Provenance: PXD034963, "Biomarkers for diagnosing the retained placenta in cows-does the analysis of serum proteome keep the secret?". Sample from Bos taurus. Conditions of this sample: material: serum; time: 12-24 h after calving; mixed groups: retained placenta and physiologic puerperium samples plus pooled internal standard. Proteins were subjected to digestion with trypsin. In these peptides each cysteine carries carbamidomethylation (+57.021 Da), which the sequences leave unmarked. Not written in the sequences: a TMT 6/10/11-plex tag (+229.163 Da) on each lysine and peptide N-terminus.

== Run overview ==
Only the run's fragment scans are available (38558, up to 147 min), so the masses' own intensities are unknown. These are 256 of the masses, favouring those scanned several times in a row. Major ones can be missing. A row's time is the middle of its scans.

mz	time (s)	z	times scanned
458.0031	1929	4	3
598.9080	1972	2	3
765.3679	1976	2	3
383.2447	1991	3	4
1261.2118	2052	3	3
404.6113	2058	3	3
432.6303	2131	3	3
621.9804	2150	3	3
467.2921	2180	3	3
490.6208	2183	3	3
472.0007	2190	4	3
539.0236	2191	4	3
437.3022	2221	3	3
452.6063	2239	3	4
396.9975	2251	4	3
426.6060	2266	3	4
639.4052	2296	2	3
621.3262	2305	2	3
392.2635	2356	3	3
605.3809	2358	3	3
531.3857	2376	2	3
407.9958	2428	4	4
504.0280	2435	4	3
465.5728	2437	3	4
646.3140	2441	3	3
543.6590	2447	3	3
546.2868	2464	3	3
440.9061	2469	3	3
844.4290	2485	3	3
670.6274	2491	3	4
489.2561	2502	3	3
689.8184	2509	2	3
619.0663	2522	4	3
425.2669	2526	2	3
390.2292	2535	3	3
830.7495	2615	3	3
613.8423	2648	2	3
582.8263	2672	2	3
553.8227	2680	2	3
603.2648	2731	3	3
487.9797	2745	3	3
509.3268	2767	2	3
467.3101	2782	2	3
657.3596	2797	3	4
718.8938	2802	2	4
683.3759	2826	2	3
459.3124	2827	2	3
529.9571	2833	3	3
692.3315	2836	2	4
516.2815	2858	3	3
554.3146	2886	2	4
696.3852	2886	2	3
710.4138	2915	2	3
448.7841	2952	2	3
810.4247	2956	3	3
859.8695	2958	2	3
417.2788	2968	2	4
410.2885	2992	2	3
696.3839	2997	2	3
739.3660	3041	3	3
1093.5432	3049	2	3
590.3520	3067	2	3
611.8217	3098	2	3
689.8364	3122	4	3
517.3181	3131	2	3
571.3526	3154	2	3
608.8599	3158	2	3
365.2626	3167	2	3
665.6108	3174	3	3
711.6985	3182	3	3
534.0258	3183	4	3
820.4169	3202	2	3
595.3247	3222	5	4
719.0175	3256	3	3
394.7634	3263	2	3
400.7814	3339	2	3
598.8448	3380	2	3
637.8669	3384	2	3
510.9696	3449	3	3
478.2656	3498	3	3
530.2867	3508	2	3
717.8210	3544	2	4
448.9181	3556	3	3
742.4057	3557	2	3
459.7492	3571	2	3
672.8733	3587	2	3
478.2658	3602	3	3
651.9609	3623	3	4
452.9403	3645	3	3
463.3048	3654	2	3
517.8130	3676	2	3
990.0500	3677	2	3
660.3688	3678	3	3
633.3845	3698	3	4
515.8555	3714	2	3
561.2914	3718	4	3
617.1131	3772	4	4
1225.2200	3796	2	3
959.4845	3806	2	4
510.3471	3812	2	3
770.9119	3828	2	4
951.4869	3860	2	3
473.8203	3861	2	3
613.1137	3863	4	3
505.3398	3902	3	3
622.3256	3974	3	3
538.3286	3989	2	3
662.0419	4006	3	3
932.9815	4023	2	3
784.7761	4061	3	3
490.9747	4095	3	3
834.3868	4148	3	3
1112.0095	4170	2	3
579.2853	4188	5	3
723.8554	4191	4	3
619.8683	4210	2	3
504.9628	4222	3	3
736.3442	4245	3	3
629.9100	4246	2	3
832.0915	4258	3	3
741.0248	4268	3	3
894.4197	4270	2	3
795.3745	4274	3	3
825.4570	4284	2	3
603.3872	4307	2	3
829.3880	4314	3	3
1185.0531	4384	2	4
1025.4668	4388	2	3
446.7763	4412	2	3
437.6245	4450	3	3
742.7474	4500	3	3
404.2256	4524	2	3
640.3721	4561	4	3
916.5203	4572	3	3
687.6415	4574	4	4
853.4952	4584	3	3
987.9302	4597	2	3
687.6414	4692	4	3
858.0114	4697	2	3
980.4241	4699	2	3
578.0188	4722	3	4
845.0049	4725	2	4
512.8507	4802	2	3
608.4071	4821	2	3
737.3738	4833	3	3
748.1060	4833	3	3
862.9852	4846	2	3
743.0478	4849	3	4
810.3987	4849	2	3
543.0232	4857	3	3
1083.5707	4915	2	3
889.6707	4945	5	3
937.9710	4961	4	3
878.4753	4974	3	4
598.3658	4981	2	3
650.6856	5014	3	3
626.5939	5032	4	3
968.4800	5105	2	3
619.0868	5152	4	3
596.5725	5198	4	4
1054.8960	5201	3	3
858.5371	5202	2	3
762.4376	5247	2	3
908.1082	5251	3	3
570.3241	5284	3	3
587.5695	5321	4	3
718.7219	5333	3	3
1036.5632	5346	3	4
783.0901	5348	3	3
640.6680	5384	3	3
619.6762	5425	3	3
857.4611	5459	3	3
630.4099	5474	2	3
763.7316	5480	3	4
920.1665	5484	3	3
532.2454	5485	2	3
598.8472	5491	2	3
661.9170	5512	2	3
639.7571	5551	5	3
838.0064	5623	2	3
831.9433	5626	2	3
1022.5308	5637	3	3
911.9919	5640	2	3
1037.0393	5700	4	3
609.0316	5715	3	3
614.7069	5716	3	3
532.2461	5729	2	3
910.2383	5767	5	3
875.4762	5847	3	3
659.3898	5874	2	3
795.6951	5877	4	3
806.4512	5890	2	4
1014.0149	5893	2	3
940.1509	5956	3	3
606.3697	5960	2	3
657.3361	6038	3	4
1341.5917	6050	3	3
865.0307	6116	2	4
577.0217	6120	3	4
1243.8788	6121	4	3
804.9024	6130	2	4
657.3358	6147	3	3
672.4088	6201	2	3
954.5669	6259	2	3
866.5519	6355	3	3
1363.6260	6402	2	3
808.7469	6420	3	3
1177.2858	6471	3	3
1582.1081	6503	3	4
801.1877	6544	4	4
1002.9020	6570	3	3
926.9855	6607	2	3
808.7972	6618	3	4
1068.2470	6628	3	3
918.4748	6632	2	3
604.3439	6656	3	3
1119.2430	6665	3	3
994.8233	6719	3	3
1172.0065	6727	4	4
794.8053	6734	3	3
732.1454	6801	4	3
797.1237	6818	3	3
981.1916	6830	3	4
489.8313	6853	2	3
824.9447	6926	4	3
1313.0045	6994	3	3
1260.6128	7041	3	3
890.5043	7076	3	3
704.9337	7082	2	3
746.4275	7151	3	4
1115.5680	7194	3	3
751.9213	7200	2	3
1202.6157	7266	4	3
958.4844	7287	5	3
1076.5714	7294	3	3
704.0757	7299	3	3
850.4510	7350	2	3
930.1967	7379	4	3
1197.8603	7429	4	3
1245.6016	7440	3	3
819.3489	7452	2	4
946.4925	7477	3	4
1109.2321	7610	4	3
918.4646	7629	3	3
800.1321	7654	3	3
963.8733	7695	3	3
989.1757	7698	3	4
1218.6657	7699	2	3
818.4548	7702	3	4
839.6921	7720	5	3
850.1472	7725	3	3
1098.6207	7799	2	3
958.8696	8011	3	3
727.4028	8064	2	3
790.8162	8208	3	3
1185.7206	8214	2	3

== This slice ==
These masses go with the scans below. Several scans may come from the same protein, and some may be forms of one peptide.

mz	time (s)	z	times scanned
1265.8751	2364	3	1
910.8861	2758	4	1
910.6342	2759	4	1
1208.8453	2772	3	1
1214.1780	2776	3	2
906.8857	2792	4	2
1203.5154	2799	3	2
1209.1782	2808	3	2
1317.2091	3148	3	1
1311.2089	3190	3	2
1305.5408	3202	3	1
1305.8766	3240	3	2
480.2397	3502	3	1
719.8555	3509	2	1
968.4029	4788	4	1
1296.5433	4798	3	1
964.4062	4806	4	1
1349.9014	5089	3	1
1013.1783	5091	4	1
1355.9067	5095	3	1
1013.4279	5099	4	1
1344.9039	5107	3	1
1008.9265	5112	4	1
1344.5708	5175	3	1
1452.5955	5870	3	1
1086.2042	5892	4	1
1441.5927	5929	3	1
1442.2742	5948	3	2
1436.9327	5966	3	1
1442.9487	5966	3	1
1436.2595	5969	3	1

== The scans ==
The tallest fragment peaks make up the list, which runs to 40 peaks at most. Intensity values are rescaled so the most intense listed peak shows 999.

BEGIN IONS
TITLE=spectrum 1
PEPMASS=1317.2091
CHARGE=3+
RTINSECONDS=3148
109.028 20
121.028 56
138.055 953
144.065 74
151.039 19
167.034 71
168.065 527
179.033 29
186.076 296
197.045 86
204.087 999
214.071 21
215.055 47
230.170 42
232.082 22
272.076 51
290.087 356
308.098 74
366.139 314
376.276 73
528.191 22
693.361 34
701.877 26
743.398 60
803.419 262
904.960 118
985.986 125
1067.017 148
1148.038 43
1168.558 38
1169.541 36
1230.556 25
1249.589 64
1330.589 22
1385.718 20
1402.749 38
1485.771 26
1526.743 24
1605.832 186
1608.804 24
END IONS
Interpretation: no reliable match

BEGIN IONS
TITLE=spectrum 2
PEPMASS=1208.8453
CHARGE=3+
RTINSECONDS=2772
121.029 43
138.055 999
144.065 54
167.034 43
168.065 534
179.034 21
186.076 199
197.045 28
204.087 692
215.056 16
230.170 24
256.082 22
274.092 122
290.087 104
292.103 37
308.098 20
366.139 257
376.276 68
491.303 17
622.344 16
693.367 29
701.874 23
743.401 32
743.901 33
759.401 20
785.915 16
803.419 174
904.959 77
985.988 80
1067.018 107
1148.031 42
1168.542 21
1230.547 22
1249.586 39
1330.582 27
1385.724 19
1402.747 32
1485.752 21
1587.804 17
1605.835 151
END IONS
Interpretation: N(HexNAc4Hex5NeuAc1NeuGc1)ATQHMDK via the M+1 peak
Match confidence: high
Competing matches: none
Fragment assignments:
ox HexNAc fragment	138.055
ox HexNAc fragment	144.065
ox HexNAc-2H2O	168.065
ox HexNAc-H2O	186.076
ox HexNAc	204.087
intact tag	230.170
ox NeuAc-H2O	274.092
ox NeuGc-H2O	290.087
ox NeuAc	292.103
ox NeuGc	308.098
ox HexHexNAc	366.139
y1+	376.276
y2+	491.303
y3+	622.344
Y0++	701.874
y4+	759.401
Y1++	803.419
Y2++	904.959
Y3++	985.988
Y4++	1067.018
Y5++	1148.031
Y0+	1402.747
Y1+	1605.835

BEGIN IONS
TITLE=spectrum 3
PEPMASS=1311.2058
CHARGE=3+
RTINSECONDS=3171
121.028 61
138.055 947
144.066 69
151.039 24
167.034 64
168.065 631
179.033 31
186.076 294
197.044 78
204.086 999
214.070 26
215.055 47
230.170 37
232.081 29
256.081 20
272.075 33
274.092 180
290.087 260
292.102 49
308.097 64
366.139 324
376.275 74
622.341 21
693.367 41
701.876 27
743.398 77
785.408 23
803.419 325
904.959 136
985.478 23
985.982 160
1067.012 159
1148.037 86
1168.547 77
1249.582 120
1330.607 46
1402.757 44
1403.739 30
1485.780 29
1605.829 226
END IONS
Interpretation: N(HexNAc4Hex5NeuAc1NeuGc2)ATQHMDK via the M+1 peak
Match confidence: high
Competing matches: none
Fragment assignments:
ox HexNAc fragment	138.055
ox HexNAc fragment	144.066
ox HexNAc-2H2O	168.065
ox HexNAc-H2O	186.076
ox HexNAc	204.086
intact tag	230.170
ox NeuAc-H2O	274.092
ox NeuGc-H2O	290.087
ox NeuAc	292.102
ox NeuGc	308.097
ox HexHexNAc	366.139
y1+	376.275
y3+	622.341
Y0++	701.876
Y1++	803.419
Y2++	904.959
Y3++	985.982
Y4++	1067.012
Y5++	1148.037
Y0+	1402.757
Y1+	1605.829

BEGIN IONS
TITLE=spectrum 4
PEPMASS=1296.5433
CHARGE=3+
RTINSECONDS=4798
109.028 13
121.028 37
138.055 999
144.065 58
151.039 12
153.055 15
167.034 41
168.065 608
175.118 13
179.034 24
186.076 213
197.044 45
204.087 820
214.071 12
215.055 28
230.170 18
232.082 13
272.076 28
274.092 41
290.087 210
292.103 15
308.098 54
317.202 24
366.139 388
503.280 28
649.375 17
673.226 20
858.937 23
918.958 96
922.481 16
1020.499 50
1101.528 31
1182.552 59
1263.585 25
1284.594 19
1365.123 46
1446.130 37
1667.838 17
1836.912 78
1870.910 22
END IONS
Interpretation: SWPAVGNCSSAIR carrying about 2254 Da of N-glycan of unsettled composition
Match confidence: high
Competing matches: none
Fragment assignments:
ox HexNAc fragment	138.055
ox HexNAc fragment	144.065
ox HexNAc-2H2O	168.065
y1+	175.118
ox HexNAc-H2O	186.076
ox HexNAc	204.087
intact tag	230.170
ox NeuGc-H2O	290.087
ox NeuGc	308.098
b1+	317.202
ox HexHexNAc	366.139
b2+	503.280
Y1++	918.958
Y2++	1020.499
b8+	1101.528
Y4++	1182.552
Y5++	1263.585
Y1+	1836.912

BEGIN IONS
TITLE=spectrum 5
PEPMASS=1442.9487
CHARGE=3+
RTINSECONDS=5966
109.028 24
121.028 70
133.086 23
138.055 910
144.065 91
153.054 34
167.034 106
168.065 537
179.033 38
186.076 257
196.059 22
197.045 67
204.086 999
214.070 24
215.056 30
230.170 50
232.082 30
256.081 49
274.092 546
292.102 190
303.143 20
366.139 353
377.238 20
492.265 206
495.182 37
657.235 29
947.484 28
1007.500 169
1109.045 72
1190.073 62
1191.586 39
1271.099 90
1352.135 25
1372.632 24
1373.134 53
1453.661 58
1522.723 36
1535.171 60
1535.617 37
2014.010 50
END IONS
Interpretation: unknown

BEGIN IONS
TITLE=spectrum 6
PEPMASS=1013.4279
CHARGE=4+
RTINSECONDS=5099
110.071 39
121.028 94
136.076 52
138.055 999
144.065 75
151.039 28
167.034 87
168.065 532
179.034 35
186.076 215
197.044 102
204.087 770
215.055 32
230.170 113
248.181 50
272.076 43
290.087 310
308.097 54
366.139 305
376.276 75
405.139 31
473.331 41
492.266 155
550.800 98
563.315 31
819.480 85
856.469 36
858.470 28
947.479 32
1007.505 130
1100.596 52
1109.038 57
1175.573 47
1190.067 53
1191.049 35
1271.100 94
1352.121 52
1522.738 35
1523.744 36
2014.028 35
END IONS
Interpretation: unknown

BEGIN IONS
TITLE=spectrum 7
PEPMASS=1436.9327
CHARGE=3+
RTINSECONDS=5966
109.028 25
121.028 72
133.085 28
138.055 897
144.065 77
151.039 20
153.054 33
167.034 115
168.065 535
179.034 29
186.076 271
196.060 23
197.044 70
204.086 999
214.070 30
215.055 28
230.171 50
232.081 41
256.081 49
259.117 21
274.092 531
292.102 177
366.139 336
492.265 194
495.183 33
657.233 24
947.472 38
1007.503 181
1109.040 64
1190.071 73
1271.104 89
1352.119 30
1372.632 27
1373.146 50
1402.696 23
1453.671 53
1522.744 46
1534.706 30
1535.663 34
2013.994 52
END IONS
Interpretation: unassigned

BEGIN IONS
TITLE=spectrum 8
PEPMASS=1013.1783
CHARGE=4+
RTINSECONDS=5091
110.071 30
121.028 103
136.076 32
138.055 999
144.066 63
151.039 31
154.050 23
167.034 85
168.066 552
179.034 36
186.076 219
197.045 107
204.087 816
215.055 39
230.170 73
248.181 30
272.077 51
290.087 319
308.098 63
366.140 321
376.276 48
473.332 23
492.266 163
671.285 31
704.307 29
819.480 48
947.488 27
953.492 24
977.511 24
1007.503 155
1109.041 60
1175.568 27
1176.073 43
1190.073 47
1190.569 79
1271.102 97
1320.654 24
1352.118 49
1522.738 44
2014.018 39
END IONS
Interpretation: none found

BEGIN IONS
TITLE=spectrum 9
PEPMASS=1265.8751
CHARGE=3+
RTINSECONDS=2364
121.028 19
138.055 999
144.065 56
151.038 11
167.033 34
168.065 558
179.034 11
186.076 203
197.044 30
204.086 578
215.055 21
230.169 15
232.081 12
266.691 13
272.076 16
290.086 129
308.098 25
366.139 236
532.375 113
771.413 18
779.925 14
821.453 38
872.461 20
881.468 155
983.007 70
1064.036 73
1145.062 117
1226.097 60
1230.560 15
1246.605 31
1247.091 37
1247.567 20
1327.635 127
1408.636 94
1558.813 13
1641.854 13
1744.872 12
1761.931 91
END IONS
Interpretation: unassigned

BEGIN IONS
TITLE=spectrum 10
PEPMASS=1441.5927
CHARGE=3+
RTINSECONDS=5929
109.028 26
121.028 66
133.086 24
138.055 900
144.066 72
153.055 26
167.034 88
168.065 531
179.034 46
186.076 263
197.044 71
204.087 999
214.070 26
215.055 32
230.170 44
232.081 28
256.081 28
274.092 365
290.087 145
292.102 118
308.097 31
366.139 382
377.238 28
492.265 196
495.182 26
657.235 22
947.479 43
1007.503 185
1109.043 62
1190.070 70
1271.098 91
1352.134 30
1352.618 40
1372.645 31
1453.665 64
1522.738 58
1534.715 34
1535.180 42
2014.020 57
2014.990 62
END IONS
Interpretation: no reliable match

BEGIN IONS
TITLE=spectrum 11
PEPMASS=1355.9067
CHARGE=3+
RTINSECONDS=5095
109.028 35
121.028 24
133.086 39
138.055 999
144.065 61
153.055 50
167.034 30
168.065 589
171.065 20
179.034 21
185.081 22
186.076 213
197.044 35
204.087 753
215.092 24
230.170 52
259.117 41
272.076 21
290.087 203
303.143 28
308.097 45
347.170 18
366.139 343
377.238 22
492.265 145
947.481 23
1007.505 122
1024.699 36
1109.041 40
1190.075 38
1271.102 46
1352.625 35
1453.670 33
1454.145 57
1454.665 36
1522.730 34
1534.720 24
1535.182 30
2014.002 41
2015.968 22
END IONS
Interpretation: not identified

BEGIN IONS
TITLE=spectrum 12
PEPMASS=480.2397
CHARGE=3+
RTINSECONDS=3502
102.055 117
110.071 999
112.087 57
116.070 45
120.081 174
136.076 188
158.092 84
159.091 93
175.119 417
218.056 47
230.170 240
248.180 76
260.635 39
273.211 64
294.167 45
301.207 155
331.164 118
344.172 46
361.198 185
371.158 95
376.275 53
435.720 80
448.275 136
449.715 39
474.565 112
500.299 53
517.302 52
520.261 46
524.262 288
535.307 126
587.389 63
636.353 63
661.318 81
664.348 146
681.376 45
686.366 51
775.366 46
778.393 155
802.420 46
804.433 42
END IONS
Interpretation: AFSENHYWR
Match confidence: very high
Competing matches: none
Fragment assignments:
imm. E	102.055
imm. H	110.071
imm. R-NH3	112.087
imm. F	120.081
imm. Y	136.076
y1-NH3+	158.092
imm. W	159.091
y1+	175.119
intact tag	230.170
a1+	273.211
b1+	301.207
y4++	331.164
y2-NH3+	344.172
y2+	361.198
b2+	448.275
b6-NH3++	449.715
prec-NH3+++	474.565
y3+	524.262
b3+	535.307
a4+	636.353
y4+	661.318
b4+	664.348
y5+	775.366
b5+	778.393

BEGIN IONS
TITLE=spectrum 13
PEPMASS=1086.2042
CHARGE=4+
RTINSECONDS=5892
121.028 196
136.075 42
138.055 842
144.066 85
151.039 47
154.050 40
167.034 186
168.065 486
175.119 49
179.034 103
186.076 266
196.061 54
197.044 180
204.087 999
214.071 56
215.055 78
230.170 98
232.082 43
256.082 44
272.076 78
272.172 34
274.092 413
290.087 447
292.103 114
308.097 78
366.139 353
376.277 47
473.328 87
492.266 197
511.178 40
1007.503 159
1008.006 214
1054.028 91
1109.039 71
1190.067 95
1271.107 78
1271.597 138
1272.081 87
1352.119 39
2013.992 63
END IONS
Interpretation: FDPVTGEVNSTYPR plus an N-glycan near 2530 Da; its composition is open, taking the precursor as the M+1 isotope peak
Match confidence: high
Competing matches: none
Fragment assignments:
imm. Y	136.075
ox HexNAc fragment	138.055
ox HexNAc fragment	144.066
ox HexNAc-2H2O	168.065
y1+	175.119
ox HexNAc-H2O	186.076
ox HexNAc	204.087
intact tag	230.170
y2+	272.172
ox NeuAc-H2O	274.092
ox NeuAc	292.103
ox HexHexNAc	366.139
b2+	492.266
Y1++	1007.503
Y1++ isotope	1008.006
Y2++	1109.039
Y3++	1190.067
Y4++	1271.107
Y5++	1352.119
Y1+	2013.992

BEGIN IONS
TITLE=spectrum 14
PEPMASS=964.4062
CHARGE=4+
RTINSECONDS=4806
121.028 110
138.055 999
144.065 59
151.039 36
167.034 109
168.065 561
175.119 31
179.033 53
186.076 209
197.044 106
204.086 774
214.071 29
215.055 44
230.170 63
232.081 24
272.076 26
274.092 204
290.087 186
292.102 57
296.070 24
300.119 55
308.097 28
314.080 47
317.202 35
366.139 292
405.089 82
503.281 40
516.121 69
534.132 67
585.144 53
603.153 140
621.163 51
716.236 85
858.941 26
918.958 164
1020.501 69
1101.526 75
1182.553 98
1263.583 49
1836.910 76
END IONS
Interpretation: SWPAVGN(HexNAc4Hex5NeuAc1NeuGc1)CSSAIR
Match confidence: high
Competing matches: none
Fragment assignments:
ox HexNAc fragment	138.055
ox HexNAc fragment	144.065
ox HexNAc-2H2O	168.065
y1+	175.119
ox HexNAc-H2O	186.076
ox HexNAc	204.086
intact tag	230.170
ox NeuAc-H2O	274.092
ox NeuGc-H2O	290.087
ox NeuAc	292.102
ox NeuGc	308.097
b1+	317.202
ox HexHexNAc	366.139
b2+	503.281
Y1++	918.958
Y2++	1020.501
b8+	1101.526
Y4++	1182.553
Y5++	1263.583
Y1+	1836.910

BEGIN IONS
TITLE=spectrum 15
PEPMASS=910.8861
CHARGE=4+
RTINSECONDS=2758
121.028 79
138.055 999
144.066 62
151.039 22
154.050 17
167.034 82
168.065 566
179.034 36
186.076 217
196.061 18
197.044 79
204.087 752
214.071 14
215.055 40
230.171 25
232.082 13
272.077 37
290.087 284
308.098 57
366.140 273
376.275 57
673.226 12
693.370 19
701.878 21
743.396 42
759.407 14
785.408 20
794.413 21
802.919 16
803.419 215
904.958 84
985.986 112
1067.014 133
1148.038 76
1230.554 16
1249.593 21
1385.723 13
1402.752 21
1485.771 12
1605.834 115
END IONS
Interpretation: N(HexNAc4Hex5NeuGc2)ATQHMDK via the M+1 peak
Match confidence: high
Competing matches: none
Fragment assignments:
ox HexNAc fragment	138.055
ox HexNAc fragment	144.066
ox HexNAc-2H2O	168.065
ox HexNAc-H2O	186.076
ox HexNAc	204.087
intact tag	230.171
ox NeuGc-H2O	290.087
ox NeuGc	308.098
ox HexHexNAc	366.140
y1+	376.275
Y0++	701.878
y4+	759.407
Y1++	803.419
Y2++	904.958
Y3++	985.986
Y4++	1067.014
Y5++	1148.038
Y0+	1402.752
Y1+	1605.834

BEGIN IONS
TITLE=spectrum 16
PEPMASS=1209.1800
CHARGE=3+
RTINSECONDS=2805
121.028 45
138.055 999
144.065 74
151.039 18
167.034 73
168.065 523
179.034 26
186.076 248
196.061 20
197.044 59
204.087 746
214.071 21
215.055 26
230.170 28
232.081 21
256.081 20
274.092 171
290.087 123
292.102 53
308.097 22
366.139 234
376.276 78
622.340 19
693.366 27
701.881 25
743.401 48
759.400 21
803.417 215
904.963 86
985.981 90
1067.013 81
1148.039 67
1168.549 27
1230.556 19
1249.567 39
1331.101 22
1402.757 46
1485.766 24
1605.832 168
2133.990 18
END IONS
Interpretation: N(HexNAc4Hex5NeuAc1NeuGc1)ATQHMDK via the M+2 peak
Match confidence: high
Competing matches: none
Fragment assignments:
ox HexNAc fragment	138.055
ox HexNAc fragment	144.065
ox HexNAc-2H2O	168.065
ox HexNAc-H2O	186.076
ox HexNAc	204.087
intact tag	230.170
ox NeuAc-H2O	274.092
ox NeuGc-H2O	290.087
ox NeuAc	292.102
ox NeuGc	308.097
ox HexHexNAc	366.139
y1+	376.276
y3+	622.340
Y0++	701.881
y4+	759.400
Y1++	803.417
Y2++	904.963
Y3++	985.981
Y4++	1067.013
Y5++	1148.039
Y0+	1402.757
Y1+	1605.832

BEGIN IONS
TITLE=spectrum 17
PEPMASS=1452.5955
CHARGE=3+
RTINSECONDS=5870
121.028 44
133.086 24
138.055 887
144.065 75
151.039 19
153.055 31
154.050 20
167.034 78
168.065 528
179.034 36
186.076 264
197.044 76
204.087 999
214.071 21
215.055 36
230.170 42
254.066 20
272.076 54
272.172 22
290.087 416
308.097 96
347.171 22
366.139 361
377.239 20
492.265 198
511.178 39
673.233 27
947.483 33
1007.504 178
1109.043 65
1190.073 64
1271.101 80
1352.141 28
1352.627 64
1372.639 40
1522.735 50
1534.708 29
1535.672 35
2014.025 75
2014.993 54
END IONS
Interpretation: FDPVTGEVN(HexNAc4Hex5NeuGc3)STYPR via the M+1 peak
Match confidence: high
Competing matches: none
Fragment assignments:
ox HexNAc fragment	138.055
ox HexNAc fragment	144.065
ox HexNAc-2H2O	168.065
ox HexNAc-H2O	186.076
ox HexNAc	204.087
intact tag	230.170
y2+	272.172
ox NeuGc-H2O	290.087
ox NeuGc	308.097
ox HexHexNAc	366.139
b1+	377.239
b2+	492.265
Y1++	1007.504
Y2++	1109.043
Y3++	1190.073
Y4++	1271.101
Y5++	1352.141
b12-NH3+	1522.735
Y1+	2014.025

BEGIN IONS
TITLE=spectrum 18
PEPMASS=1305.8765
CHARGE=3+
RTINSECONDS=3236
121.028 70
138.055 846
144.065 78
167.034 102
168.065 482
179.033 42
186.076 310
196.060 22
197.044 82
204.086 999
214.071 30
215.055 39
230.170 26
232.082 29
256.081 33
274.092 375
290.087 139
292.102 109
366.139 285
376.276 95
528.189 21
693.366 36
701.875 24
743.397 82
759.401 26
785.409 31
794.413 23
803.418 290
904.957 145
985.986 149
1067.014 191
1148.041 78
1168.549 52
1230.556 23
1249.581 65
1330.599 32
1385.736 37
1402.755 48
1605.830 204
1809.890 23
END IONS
Interpretation: N(HexNAc4Hex5NeuAc2NeuGc1)ATQHMDK via the M+1 peak
Match confidence: high
Competing matches: none
Fragment assignments:
ox HexNAc fragment	138.055
ox HexNAc fragment	144.065
ox HexNAc-2H2O	168.065
ox HexNAc-H2O	186.076
ox HexNAc	204.086
intact tag	230.170
ox NeuAc-H2O	274.092
ox NeuGc-H2O	290.087
ox NeuAc	292.102
ox HexHexNAc	366.139
y1+	376.276
ox Hex2HexNAc	528.189
Y0++	701.875
y4+	759.401
Y1++	803.418
Y2++	904.957
Y3++	985.986
Y4++	1067.014
Y5++	1148.041
Y0+	1402.755
Y1+	1605.830

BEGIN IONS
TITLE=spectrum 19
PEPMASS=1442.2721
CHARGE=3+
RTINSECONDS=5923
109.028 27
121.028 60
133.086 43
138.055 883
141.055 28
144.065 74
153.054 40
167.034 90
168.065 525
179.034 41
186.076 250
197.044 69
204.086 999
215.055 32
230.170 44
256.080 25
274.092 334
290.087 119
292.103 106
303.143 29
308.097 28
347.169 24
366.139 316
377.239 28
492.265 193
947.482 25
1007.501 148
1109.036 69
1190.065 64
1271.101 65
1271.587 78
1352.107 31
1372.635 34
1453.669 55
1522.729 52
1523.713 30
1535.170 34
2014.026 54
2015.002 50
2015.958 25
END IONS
Interpretation: no confident match

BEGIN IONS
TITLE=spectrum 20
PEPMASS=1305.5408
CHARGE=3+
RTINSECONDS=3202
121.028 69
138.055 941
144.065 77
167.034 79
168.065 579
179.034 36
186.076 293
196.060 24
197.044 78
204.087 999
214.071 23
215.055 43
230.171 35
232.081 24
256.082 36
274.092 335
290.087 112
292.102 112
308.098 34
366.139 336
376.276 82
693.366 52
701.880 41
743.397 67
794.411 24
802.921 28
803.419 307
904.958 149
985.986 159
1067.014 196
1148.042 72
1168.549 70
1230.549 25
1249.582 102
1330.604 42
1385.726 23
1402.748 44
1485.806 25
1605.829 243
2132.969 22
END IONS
Interpretation: no peptide assigned

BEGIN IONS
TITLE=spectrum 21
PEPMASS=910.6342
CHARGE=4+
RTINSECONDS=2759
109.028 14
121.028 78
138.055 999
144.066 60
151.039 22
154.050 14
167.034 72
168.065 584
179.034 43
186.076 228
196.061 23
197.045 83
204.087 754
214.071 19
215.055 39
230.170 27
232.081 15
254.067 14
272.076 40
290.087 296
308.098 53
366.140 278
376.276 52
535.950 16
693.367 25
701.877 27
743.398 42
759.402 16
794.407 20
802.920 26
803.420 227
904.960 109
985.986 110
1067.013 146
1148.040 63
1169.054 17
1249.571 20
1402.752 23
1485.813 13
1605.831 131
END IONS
Interpretation: N(HexNAc4Hex5NeuGc2)ATQHMDK
Match confidence: high
Competing matches: none
Fragment assignments:
ox HexNAc fragment	138.055
ox HexNAc fragment	144.066
ox HexNAc-2H2O	168.065
ox HexNAc-H2O	186.076
ox HexNAc	204.087
intact tag	230.170
ox NeuGc-H2O	290.087
ox NeuGc	308.098
ox HexHexNAc	366.140
y1+	376.276
Y1+++	535.950
Y0++	701.877
y4+	759.402
Y1++	803.420
Y2++	904.960
Y3++	985.986
Y4++	1067.013
Y5++	1148.040
Y0+	1402.752
Y1+	1605.831

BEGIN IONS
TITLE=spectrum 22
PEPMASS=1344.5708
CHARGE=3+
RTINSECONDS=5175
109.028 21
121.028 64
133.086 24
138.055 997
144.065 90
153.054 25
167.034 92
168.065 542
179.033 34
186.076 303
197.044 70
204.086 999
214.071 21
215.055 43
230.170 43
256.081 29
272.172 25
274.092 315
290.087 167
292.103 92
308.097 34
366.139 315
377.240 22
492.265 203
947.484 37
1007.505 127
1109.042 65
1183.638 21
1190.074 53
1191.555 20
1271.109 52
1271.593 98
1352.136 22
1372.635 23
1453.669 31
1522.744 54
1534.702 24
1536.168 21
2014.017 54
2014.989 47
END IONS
Interpretation: FDPVTGEVN(HexNAc4Hex5NeuAc1NeuGc1)STYPR
Match confidence: high
Competing matches: none
Fragment assignments:
ox HexNAc fragment	138.055
ox HexNAc fragment	144.065
ox HexNAc-2H2O	168.065
ox HexNAc-H2O	186.076
ox HexNAc	204.086
intact tag	230.170
y2+	272.172
ox NeuAc-H2O	274.092
ox NeuGc-H2O	290.087
ox NeuAc	292.103
ox NeuGc	308.097
ox HexHexNAc	366.139
b1+	377.240
b2+	492.265
Y1++	1007.505
Y2++	1109.042
Y3++	1190.074
Y4++	1271.109
Y5++	1352.136
b12-NH3+	1522.744
Y1+	2014.017

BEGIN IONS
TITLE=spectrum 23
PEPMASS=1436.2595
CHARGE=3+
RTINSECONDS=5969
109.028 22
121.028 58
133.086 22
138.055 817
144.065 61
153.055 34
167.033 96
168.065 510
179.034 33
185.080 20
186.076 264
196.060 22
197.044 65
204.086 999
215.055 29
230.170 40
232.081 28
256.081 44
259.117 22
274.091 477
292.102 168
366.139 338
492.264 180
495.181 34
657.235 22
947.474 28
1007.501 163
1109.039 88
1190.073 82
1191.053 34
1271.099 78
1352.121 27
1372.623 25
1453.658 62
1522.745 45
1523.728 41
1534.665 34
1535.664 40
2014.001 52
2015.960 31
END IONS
Interpretation: none found

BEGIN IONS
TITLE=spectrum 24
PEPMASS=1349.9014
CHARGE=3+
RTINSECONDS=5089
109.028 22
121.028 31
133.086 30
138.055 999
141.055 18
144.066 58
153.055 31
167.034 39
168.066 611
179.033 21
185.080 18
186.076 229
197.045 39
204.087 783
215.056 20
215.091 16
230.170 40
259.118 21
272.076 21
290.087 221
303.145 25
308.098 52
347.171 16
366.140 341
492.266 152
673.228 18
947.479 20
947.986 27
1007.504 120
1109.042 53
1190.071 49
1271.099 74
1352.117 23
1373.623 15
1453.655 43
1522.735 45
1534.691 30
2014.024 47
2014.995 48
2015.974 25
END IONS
Interpretation: none found

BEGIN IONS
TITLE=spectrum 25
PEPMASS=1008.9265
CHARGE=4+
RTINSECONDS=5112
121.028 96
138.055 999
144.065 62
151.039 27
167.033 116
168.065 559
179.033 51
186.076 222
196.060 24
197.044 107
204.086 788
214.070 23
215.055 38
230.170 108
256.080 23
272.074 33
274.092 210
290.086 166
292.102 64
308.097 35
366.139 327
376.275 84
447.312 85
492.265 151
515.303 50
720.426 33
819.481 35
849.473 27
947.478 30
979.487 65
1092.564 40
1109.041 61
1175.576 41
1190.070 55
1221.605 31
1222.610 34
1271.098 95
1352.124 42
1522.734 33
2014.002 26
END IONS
Interpretation: no peptide assigned

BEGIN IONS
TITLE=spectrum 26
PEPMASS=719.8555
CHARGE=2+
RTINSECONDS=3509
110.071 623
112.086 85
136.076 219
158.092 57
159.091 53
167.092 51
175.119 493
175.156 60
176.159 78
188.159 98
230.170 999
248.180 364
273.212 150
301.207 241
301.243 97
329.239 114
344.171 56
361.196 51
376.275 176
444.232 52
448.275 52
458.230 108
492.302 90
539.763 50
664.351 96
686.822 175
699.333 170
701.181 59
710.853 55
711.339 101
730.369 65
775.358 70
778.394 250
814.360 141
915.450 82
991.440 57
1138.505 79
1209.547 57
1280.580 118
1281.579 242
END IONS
The same neutral mass as scan 12, at another charge and at about the same time. The peaks in common include scan 12's b1+, b2+, b4+, b5+, y1+, y2+ and y5+.
Interpretation: AFSENHYWR
Match confidence: very high
Competing matches: none
Fragment assignments:
imm. H	110.071
imm. R-NH3	112.086
imm. Y	136.076
y1-NH3+	158.092
imm. W	159.091
y1+	175.119
intact tag	230.170
a1+	273.212
b1+	301.207
y2-NH3+	344.171
y2+	361.196
b2+	448.275
b6++	458.230
b7++	539.763
b4+	664.351
prec-H2O++	710.853
prec-NH3++	711.339
y5+	775.358
b5+	778.394
b6+	915.450
y7+	991.440
y8+	1138.505

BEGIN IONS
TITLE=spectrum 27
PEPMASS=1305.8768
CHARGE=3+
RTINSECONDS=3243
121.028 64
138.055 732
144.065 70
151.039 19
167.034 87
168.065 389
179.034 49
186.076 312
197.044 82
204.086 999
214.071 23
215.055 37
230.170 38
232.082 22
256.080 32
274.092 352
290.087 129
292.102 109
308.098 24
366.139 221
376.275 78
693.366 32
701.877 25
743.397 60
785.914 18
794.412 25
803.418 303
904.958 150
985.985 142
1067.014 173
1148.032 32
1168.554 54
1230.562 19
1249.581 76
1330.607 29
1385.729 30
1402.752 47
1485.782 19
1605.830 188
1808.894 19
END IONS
Interpretation: unknown

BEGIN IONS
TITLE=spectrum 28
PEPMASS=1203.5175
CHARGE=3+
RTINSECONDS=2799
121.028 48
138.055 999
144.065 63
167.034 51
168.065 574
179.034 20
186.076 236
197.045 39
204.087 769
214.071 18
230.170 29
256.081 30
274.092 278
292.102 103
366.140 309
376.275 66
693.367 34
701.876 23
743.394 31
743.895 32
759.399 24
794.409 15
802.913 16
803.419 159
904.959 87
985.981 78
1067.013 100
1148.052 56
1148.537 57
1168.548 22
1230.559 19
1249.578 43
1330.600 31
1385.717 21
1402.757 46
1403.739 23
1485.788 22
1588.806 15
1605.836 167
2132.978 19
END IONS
Interpretation: N(HexNAc4Hex5NeuAc2)ATQHMDK via the M+1 peak
Match confidence: high
Competing matches: none
Fragment assignments:
ox HexNAc fragment	138.055
ox HexNAc fragment	144.065
ox HexNAc-2H2O	168.065
ox HexNAc-H2O	186.076
ox HexNAc	204.087
intact tag	230.170
ox NeuAc-H2O	274.092
ox NeuAc	292.102
ox HexHexNAc	366.140
y1+	376.275
Y0++	701.876
y4+	759.399
Y1++	803.419
Y2++	904.959
Y3++	985.981
Y4++	1067.013
Y5++	1148.052
Y0+	1402.757
Y1+	1605.836
Y4+	2132.978

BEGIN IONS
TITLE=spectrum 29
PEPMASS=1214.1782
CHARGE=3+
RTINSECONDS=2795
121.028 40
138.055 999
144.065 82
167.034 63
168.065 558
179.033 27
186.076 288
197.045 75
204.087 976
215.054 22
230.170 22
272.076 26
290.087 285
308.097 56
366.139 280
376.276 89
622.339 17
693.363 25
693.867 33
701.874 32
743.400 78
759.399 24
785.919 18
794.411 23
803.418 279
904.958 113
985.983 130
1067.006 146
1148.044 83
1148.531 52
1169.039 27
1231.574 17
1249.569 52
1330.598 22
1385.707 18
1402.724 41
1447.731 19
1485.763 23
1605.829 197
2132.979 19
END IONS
Interpretation: N(HexNAc4Hex5NeuGc2)ATQHMDK via the M+1 peak
Match confidence: high
Competing matches: none
Fragment assignments:
ox HexNAc fragment	138.055
ox HexNAc fragment	144.065
ox HexNAc-2H2O	168.065
ox HexNAc-H2O	186.076
ox HexNAc	204.087
intact tag	230.170
ox NeuGc-H2O	290.087
ox NeuGc	308.097
ox HexHexNAc	366.139
y1+	376.276
y3+	622.339
Y0++	701.874
y4+	759.399
Y1++	803.418
Y2++	904.958
Y3++	985.983
Y4++	1067.006
Y5++	1148.044
Y0+	1402.724
Y1+	1605.829
Y4+	2132.979

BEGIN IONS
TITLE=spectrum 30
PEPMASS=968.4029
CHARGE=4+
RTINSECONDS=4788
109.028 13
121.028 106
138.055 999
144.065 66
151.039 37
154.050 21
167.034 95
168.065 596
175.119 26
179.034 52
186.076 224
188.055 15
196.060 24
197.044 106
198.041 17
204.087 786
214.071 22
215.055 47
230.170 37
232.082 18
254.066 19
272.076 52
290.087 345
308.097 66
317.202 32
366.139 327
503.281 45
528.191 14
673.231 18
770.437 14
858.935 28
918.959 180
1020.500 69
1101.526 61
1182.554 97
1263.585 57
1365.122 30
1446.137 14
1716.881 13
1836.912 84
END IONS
Interpretation: SWPAVGN(HexNAc4Hex5NeuGc2)CSSAIR
Match confidence: high
Competing matches: none
Fragment assignments:
ox HexNAc fragment	138.055
ox HexNAc fragment	144.065
ox HexNAc-2H2O	168.065
y1+	175.119
ox HexNAc-H2O	186.076
ox HexNAc	204.087
intact tag	230.170
ox NeuGc-H2O	290.087
ox NeuGc	308.097
b1+	317.202
ox HexHexNAc	366.139
b2+	503.281
ox Hex2HexNAc	528.191
b5+	770.437
Y1++	918.959
Y2++	1020.500
b8+	1101.526
Y4++	1182.554
Y5++	1263.585
Y1+	1836.912

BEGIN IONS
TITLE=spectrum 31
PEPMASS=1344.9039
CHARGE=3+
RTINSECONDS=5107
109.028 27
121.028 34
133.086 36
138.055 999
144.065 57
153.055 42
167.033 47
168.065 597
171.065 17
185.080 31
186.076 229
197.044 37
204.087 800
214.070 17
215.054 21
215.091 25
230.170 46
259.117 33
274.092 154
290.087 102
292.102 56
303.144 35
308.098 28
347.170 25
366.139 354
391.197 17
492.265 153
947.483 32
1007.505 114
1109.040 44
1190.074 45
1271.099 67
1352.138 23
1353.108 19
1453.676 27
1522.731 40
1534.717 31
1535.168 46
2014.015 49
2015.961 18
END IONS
Interpretation: none found

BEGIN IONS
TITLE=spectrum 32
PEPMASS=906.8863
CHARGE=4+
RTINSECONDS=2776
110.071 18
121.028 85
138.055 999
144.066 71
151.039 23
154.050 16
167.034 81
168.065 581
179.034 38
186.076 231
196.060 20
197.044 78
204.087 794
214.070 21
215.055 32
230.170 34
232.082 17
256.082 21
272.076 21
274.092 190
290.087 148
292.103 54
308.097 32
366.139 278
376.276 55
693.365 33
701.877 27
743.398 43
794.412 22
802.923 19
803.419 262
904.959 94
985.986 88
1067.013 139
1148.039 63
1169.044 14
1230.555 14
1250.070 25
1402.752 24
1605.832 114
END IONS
Interpretation: no peptide assigned

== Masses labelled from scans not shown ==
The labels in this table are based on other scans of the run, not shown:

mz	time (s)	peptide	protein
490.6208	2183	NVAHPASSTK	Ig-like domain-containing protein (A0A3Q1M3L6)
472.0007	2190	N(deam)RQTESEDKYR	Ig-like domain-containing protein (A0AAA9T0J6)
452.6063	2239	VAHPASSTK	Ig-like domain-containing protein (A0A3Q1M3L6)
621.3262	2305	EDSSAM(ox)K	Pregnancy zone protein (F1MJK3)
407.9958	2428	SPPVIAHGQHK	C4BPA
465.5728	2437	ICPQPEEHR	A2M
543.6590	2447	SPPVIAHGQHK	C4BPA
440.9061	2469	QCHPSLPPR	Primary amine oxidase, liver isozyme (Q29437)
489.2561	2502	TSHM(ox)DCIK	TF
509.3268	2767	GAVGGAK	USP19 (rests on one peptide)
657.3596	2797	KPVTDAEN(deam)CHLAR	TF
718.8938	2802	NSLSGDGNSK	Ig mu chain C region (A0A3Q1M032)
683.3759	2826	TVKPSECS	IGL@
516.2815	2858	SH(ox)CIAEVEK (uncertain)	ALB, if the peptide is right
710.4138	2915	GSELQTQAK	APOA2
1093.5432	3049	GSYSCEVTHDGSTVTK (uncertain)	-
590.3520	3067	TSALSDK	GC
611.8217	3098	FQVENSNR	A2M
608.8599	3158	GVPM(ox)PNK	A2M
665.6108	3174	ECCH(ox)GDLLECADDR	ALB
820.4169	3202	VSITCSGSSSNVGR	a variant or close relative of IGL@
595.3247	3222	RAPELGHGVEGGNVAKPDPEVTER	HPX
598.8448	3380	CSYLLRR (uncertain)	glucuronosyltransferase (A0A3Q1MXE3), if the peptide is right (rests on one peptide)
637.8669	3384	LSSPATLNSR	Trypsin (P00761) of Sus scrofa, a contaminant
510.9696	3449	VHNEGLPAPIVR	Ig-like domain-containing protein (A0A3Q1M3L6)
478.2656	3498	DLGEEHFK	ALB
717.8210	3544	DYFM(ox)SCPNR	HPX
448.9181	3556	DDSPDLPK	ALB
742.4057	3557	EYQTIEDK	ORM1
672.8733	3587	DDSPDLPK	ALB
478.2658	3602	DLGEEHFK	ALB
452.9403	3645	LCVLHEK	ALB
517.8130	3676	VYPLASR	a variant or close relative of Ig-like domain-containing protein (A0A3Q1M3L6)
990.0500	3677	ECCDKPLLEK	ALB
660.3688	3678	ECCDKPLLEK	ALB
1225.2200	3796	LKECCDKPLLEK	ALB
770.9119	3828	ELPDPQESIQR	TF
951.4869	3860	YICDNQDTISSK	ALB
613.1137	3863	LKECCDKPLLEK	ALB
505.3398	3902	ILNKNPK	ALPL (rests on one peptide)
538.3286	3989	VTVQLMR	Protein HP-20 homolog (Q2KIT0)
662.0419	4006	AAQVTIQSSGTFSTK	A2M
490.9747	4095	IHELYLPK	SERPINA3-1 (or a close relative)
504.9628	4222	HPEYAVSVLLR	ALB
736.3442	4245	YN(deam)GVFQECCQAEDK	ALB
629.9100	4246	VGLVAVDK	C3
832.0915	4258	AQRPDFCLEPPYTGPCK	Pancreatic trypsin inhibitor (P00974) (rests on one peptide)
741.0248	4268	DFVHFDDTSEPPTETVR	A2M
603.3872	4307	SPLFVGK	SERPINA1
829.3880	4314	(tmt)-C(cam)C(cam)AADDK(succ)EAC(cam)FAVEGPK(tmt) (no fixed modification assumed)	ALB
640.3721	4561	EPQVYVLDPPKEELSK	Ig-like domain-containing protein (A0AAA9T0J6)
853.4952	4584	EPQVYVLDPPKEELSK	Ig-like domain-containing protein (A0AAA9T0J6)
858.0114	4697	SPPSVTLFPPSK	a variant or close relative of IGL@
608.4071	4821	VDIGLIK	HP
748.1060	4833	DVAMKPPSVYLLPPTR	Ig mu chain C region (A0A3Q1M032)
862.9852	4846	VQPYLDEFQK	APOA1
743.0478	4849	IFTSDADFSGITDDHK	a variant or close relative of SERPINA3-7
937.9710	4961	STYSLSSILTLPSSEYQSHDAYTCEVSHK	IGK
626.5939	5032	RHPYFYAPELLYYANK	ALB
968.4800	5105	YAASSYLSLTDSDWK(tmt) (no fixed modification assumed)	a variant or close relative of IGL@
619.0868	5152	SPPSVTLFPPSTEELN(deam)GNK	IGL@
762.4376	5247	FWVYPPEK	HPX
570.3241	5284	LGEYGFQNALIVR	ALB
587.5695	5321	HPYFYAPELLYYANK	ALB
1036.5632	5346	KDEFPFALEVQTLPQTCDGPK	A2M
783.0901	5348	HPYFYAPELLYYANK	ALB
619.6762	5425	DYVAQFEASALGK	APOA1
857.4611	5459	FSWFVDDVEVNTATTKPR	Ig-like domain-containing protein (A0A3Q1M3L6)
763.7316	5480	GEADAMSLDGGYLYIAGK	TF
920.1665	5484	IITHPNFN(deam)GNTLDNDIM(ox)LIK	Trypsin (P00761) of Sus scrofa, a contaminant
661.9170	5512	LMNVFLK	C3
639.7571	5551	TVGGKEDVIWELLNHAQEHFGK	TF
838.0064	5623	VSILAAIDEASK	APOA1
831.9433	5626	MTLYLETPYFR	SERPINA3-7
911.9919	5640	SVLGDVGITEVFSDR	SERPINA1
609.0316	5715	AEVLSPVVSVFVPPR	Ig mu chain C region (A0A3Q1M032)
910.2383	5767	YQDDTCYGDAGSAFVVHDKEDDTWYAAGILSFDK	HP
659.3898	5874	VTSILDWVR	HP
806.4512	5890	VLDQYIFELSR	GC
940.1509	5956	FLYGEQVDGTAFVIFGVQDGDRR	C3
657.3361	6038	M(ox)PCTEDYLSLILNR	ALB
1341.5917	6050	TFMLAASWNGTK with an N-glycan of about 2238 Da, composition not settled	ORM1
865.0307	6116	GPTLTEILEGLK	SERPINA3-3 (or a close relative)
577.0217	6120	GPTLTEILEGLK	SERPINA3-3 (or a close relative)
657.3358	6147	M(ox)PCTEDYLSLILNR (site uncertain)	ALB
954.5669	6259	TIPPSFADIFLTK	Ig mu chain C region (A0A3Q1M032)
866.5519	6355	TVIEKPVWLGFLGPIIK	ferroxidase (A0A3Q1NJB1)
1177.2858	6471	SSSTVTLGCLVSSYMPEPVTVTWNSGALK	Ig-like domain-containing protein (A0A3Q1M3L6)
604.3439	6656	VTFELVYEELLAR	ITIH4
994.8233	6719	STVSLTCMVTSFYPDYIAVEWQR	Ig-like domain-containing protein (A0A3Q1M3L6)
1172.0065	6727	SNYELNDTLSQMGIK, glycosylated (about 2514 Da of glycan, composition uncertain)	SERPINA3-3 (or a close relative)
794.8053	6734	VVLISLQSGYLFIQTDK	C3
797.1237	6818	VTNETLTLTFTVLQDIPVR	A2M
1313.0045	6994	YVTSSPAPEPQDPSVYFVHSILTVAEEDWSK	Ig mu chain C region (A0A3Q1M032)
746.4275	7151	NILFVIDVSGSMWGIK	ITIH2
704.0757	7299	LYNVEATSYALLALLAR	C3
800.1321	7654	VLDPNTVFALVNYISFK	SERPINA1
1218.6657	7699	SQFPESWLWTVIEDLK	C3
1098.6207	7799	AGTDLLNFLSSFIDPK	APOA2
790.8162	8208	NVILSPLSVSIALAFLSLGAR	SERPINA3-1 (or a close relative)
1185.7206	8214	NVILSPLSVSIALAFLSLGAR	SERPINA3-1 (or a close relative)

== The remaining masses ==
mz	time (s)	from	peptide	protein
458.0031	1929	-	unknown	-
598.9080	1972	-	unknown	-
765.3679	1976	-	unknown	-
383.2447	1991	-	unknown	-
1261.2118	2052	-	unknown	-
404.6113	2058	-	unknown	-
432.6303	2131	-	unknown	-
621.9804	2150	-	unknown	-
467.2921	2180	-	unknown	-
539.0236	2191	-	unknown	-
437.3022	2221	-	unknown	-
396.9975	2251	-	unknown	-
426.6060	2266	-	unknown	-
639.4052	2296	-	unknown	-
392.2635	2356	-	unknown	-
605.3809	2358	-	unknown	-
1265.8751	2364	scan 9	unknown	-
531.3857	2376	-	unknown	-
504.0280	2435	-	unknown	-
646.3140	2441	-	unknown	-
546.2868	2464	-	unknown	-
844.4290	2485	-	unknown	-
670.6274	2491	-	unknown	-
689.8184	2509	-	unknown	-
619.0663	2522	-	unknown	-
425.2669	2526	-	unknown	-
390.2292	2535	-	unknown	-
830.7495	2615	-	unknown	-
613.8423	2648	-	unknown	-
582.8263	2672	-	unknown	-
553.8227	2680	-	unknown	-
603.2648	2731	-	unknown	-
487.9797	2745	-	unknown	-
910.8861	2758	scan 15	N(HexNAc4Hex5NeuGc2)ATQHMDK via the M+1 peak	HPX
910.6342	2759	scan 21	N(HexNAc4Hex5NeuGc2)ATQHMDK	HPX
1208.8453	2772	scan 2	N(HexNAc4Hex5NeuAc1NeuGc1)ATQHMDK via the M+1 peak	HPX
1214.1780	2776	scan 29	N(HexNAc4Hex5NeuGc2)ATQHMDK via the M+1 peak	HPX
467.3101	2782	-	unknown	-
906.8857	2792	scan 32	unknown	-
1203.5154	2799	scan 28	N(HexNAc4Hex5NeuAc2)ATQHMDK via the M+1 peak	HPX
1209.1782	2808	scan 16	N(HexNAc4Hex5NeuAc1NeuGc1)ATQHMDK via the M+2 peak	HPX
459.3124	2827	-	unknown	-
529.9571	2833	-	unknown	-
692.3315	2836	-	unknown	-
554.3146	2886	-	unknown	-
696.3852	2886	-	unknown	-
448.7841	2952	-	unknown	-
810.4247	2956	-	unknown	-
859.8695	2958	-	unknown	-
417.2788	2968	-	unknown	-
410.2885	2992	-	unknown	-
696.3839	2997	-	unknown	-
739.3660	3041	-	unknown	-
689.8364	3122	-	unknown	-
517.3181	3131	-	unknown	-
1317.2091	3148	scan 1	unknown	-
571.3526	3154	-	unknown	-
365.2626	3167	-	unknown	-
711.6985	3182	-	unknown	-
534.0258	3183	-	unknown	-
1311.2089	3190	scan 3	N(HexNAc4Hex5NeuAc1NeuGc2)ATQHMDK via the M+1 peak	HPX
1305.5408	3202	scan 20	unknown	-
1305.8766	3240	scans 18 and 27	N(HexNAc4Hex5NeuAc2NeuGc1)ATQHMDK via the M+1 peak	HPX
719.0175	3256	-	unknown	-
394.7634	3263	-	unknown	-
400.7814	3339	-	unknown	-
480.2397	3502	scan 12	AFSENHYWR	HPX
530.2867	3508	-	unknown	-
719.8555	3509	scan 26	AFSENHYWR	HPX
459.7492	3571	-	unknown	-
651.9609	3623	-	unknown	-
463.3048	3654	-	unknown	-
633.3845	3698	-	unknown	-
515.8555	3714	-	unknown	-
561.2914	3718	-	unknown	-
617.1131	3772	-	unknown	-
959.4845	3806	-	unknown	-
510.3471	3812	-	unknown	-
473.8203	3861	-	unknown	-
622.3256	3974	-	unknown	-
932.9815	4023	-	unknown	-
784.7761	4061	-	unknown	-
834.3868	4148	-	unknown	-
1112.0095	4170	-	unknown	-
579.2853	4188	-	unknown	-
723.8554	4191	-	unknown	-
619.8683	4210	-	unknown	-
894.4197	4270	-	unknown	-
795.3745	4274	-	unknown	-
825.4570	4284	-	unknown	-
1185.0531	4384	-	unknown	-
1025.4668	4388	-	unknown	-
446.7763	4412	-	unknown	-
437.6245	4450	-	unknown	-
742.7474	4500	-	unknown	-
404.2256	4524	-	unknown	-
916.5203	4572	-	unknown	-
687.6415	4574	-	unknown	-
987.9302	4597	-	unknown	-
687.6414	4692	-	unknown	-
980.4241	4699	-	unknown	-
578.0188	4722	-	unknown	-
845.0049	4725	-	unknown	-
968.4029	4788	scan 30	SWPAVGN(HexNAc4Hex5NeuGc2)CSSAIR	HPX
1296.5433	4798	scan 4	SWPAVGNCSSAIR with an N-glycan of about 2254 Da, composition not settled	HPX
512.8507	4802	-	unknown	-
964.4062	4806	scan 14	SWPAVGN(HexNAc4Hex5NeuAc1NeuGc1)CSSAIR	HPX
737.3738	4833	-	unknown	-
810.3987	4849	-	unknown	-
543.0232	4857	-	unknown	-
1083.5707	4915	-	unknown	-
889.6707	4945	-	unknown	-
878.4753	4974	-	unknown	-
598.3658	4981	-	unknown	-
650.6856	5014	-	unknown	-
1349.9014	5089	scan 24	unknown	-
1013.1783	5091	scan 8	unknown	-
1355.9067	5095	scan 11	unknown	-
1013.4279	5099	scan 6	unknown	-
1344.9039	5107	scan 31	unknown	-
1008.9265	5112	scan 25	unknown	-
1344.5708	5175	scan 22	FDPVTGEVN(HexNAc4Hex5NeuAc1NeuGc1)STYPR	HPX
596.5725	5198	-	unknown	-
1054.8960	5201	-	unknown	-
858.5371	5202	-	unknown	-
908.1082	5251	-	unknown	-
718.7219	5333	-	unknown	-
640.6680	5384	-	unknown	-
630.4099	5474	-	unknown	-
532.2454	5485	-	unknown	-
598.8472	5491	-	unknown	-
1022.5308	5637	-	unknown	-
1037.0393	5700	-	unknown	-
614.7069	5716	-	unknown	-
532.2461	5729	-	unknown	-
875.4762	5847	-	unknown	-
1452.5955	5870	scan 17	FDPVTGEVN(HexNAc4Hex5NeuGc3)STYPR via the M+1 peak	HPX
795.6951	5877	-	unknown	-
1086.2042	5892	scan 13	FDPVTGEVNSTYPR plus an N-glycan near 2530 Da; its composition is open, taking the precursor as the M+1 isotope peak	HPX
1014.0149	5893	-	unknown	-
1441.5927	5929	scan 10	unknown	-
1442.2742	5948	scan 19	unknown	-
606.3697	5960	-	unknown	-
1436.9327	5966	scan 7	unknown	-
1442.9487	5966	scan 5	unknown	-
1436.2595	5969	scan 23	unknown	-
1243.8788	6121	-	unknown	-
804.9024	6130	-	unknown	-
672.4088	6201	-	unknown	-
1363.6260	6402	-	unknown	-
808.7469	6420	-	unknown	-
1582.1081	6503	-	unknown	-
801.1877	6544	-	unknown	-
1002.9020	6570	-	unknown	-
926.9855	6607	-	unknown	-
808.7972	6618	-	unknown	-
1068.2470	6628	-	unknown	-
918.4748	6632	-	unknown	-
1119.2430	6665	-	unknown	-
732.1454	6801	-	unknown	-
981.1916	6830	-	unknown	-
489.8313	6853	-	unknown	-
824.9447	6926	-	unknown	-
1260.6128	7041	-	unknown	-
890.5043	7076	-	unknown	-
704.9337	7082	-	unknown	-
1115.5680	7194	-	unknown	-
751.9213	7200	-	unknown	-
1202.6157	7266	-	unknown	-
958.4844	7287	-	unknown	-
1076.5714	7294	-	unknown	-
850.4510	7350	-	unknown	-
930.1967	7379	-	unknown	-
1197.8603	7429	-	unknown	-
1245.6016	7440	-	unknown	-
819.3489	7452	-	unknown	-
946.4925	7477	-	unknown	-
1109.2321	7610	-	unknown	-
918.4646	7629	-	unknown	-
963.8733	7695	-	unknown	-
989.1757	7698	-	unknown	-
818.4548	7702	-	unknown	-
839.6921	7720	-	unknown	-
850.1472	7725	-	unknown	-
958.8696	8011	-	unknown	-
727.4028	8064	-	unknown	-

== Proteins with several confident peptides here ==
- Scans 2, 3, 4, 12, 13, 14, 15, 16, 17, 18, 21, 22, 26, 28, 29 and 30: 4 peptides of Hemopexin (HPX, Q3SZV7). These scans cover residues 182-194, 210-223, 241-248 and 269-277 of its 459 residues.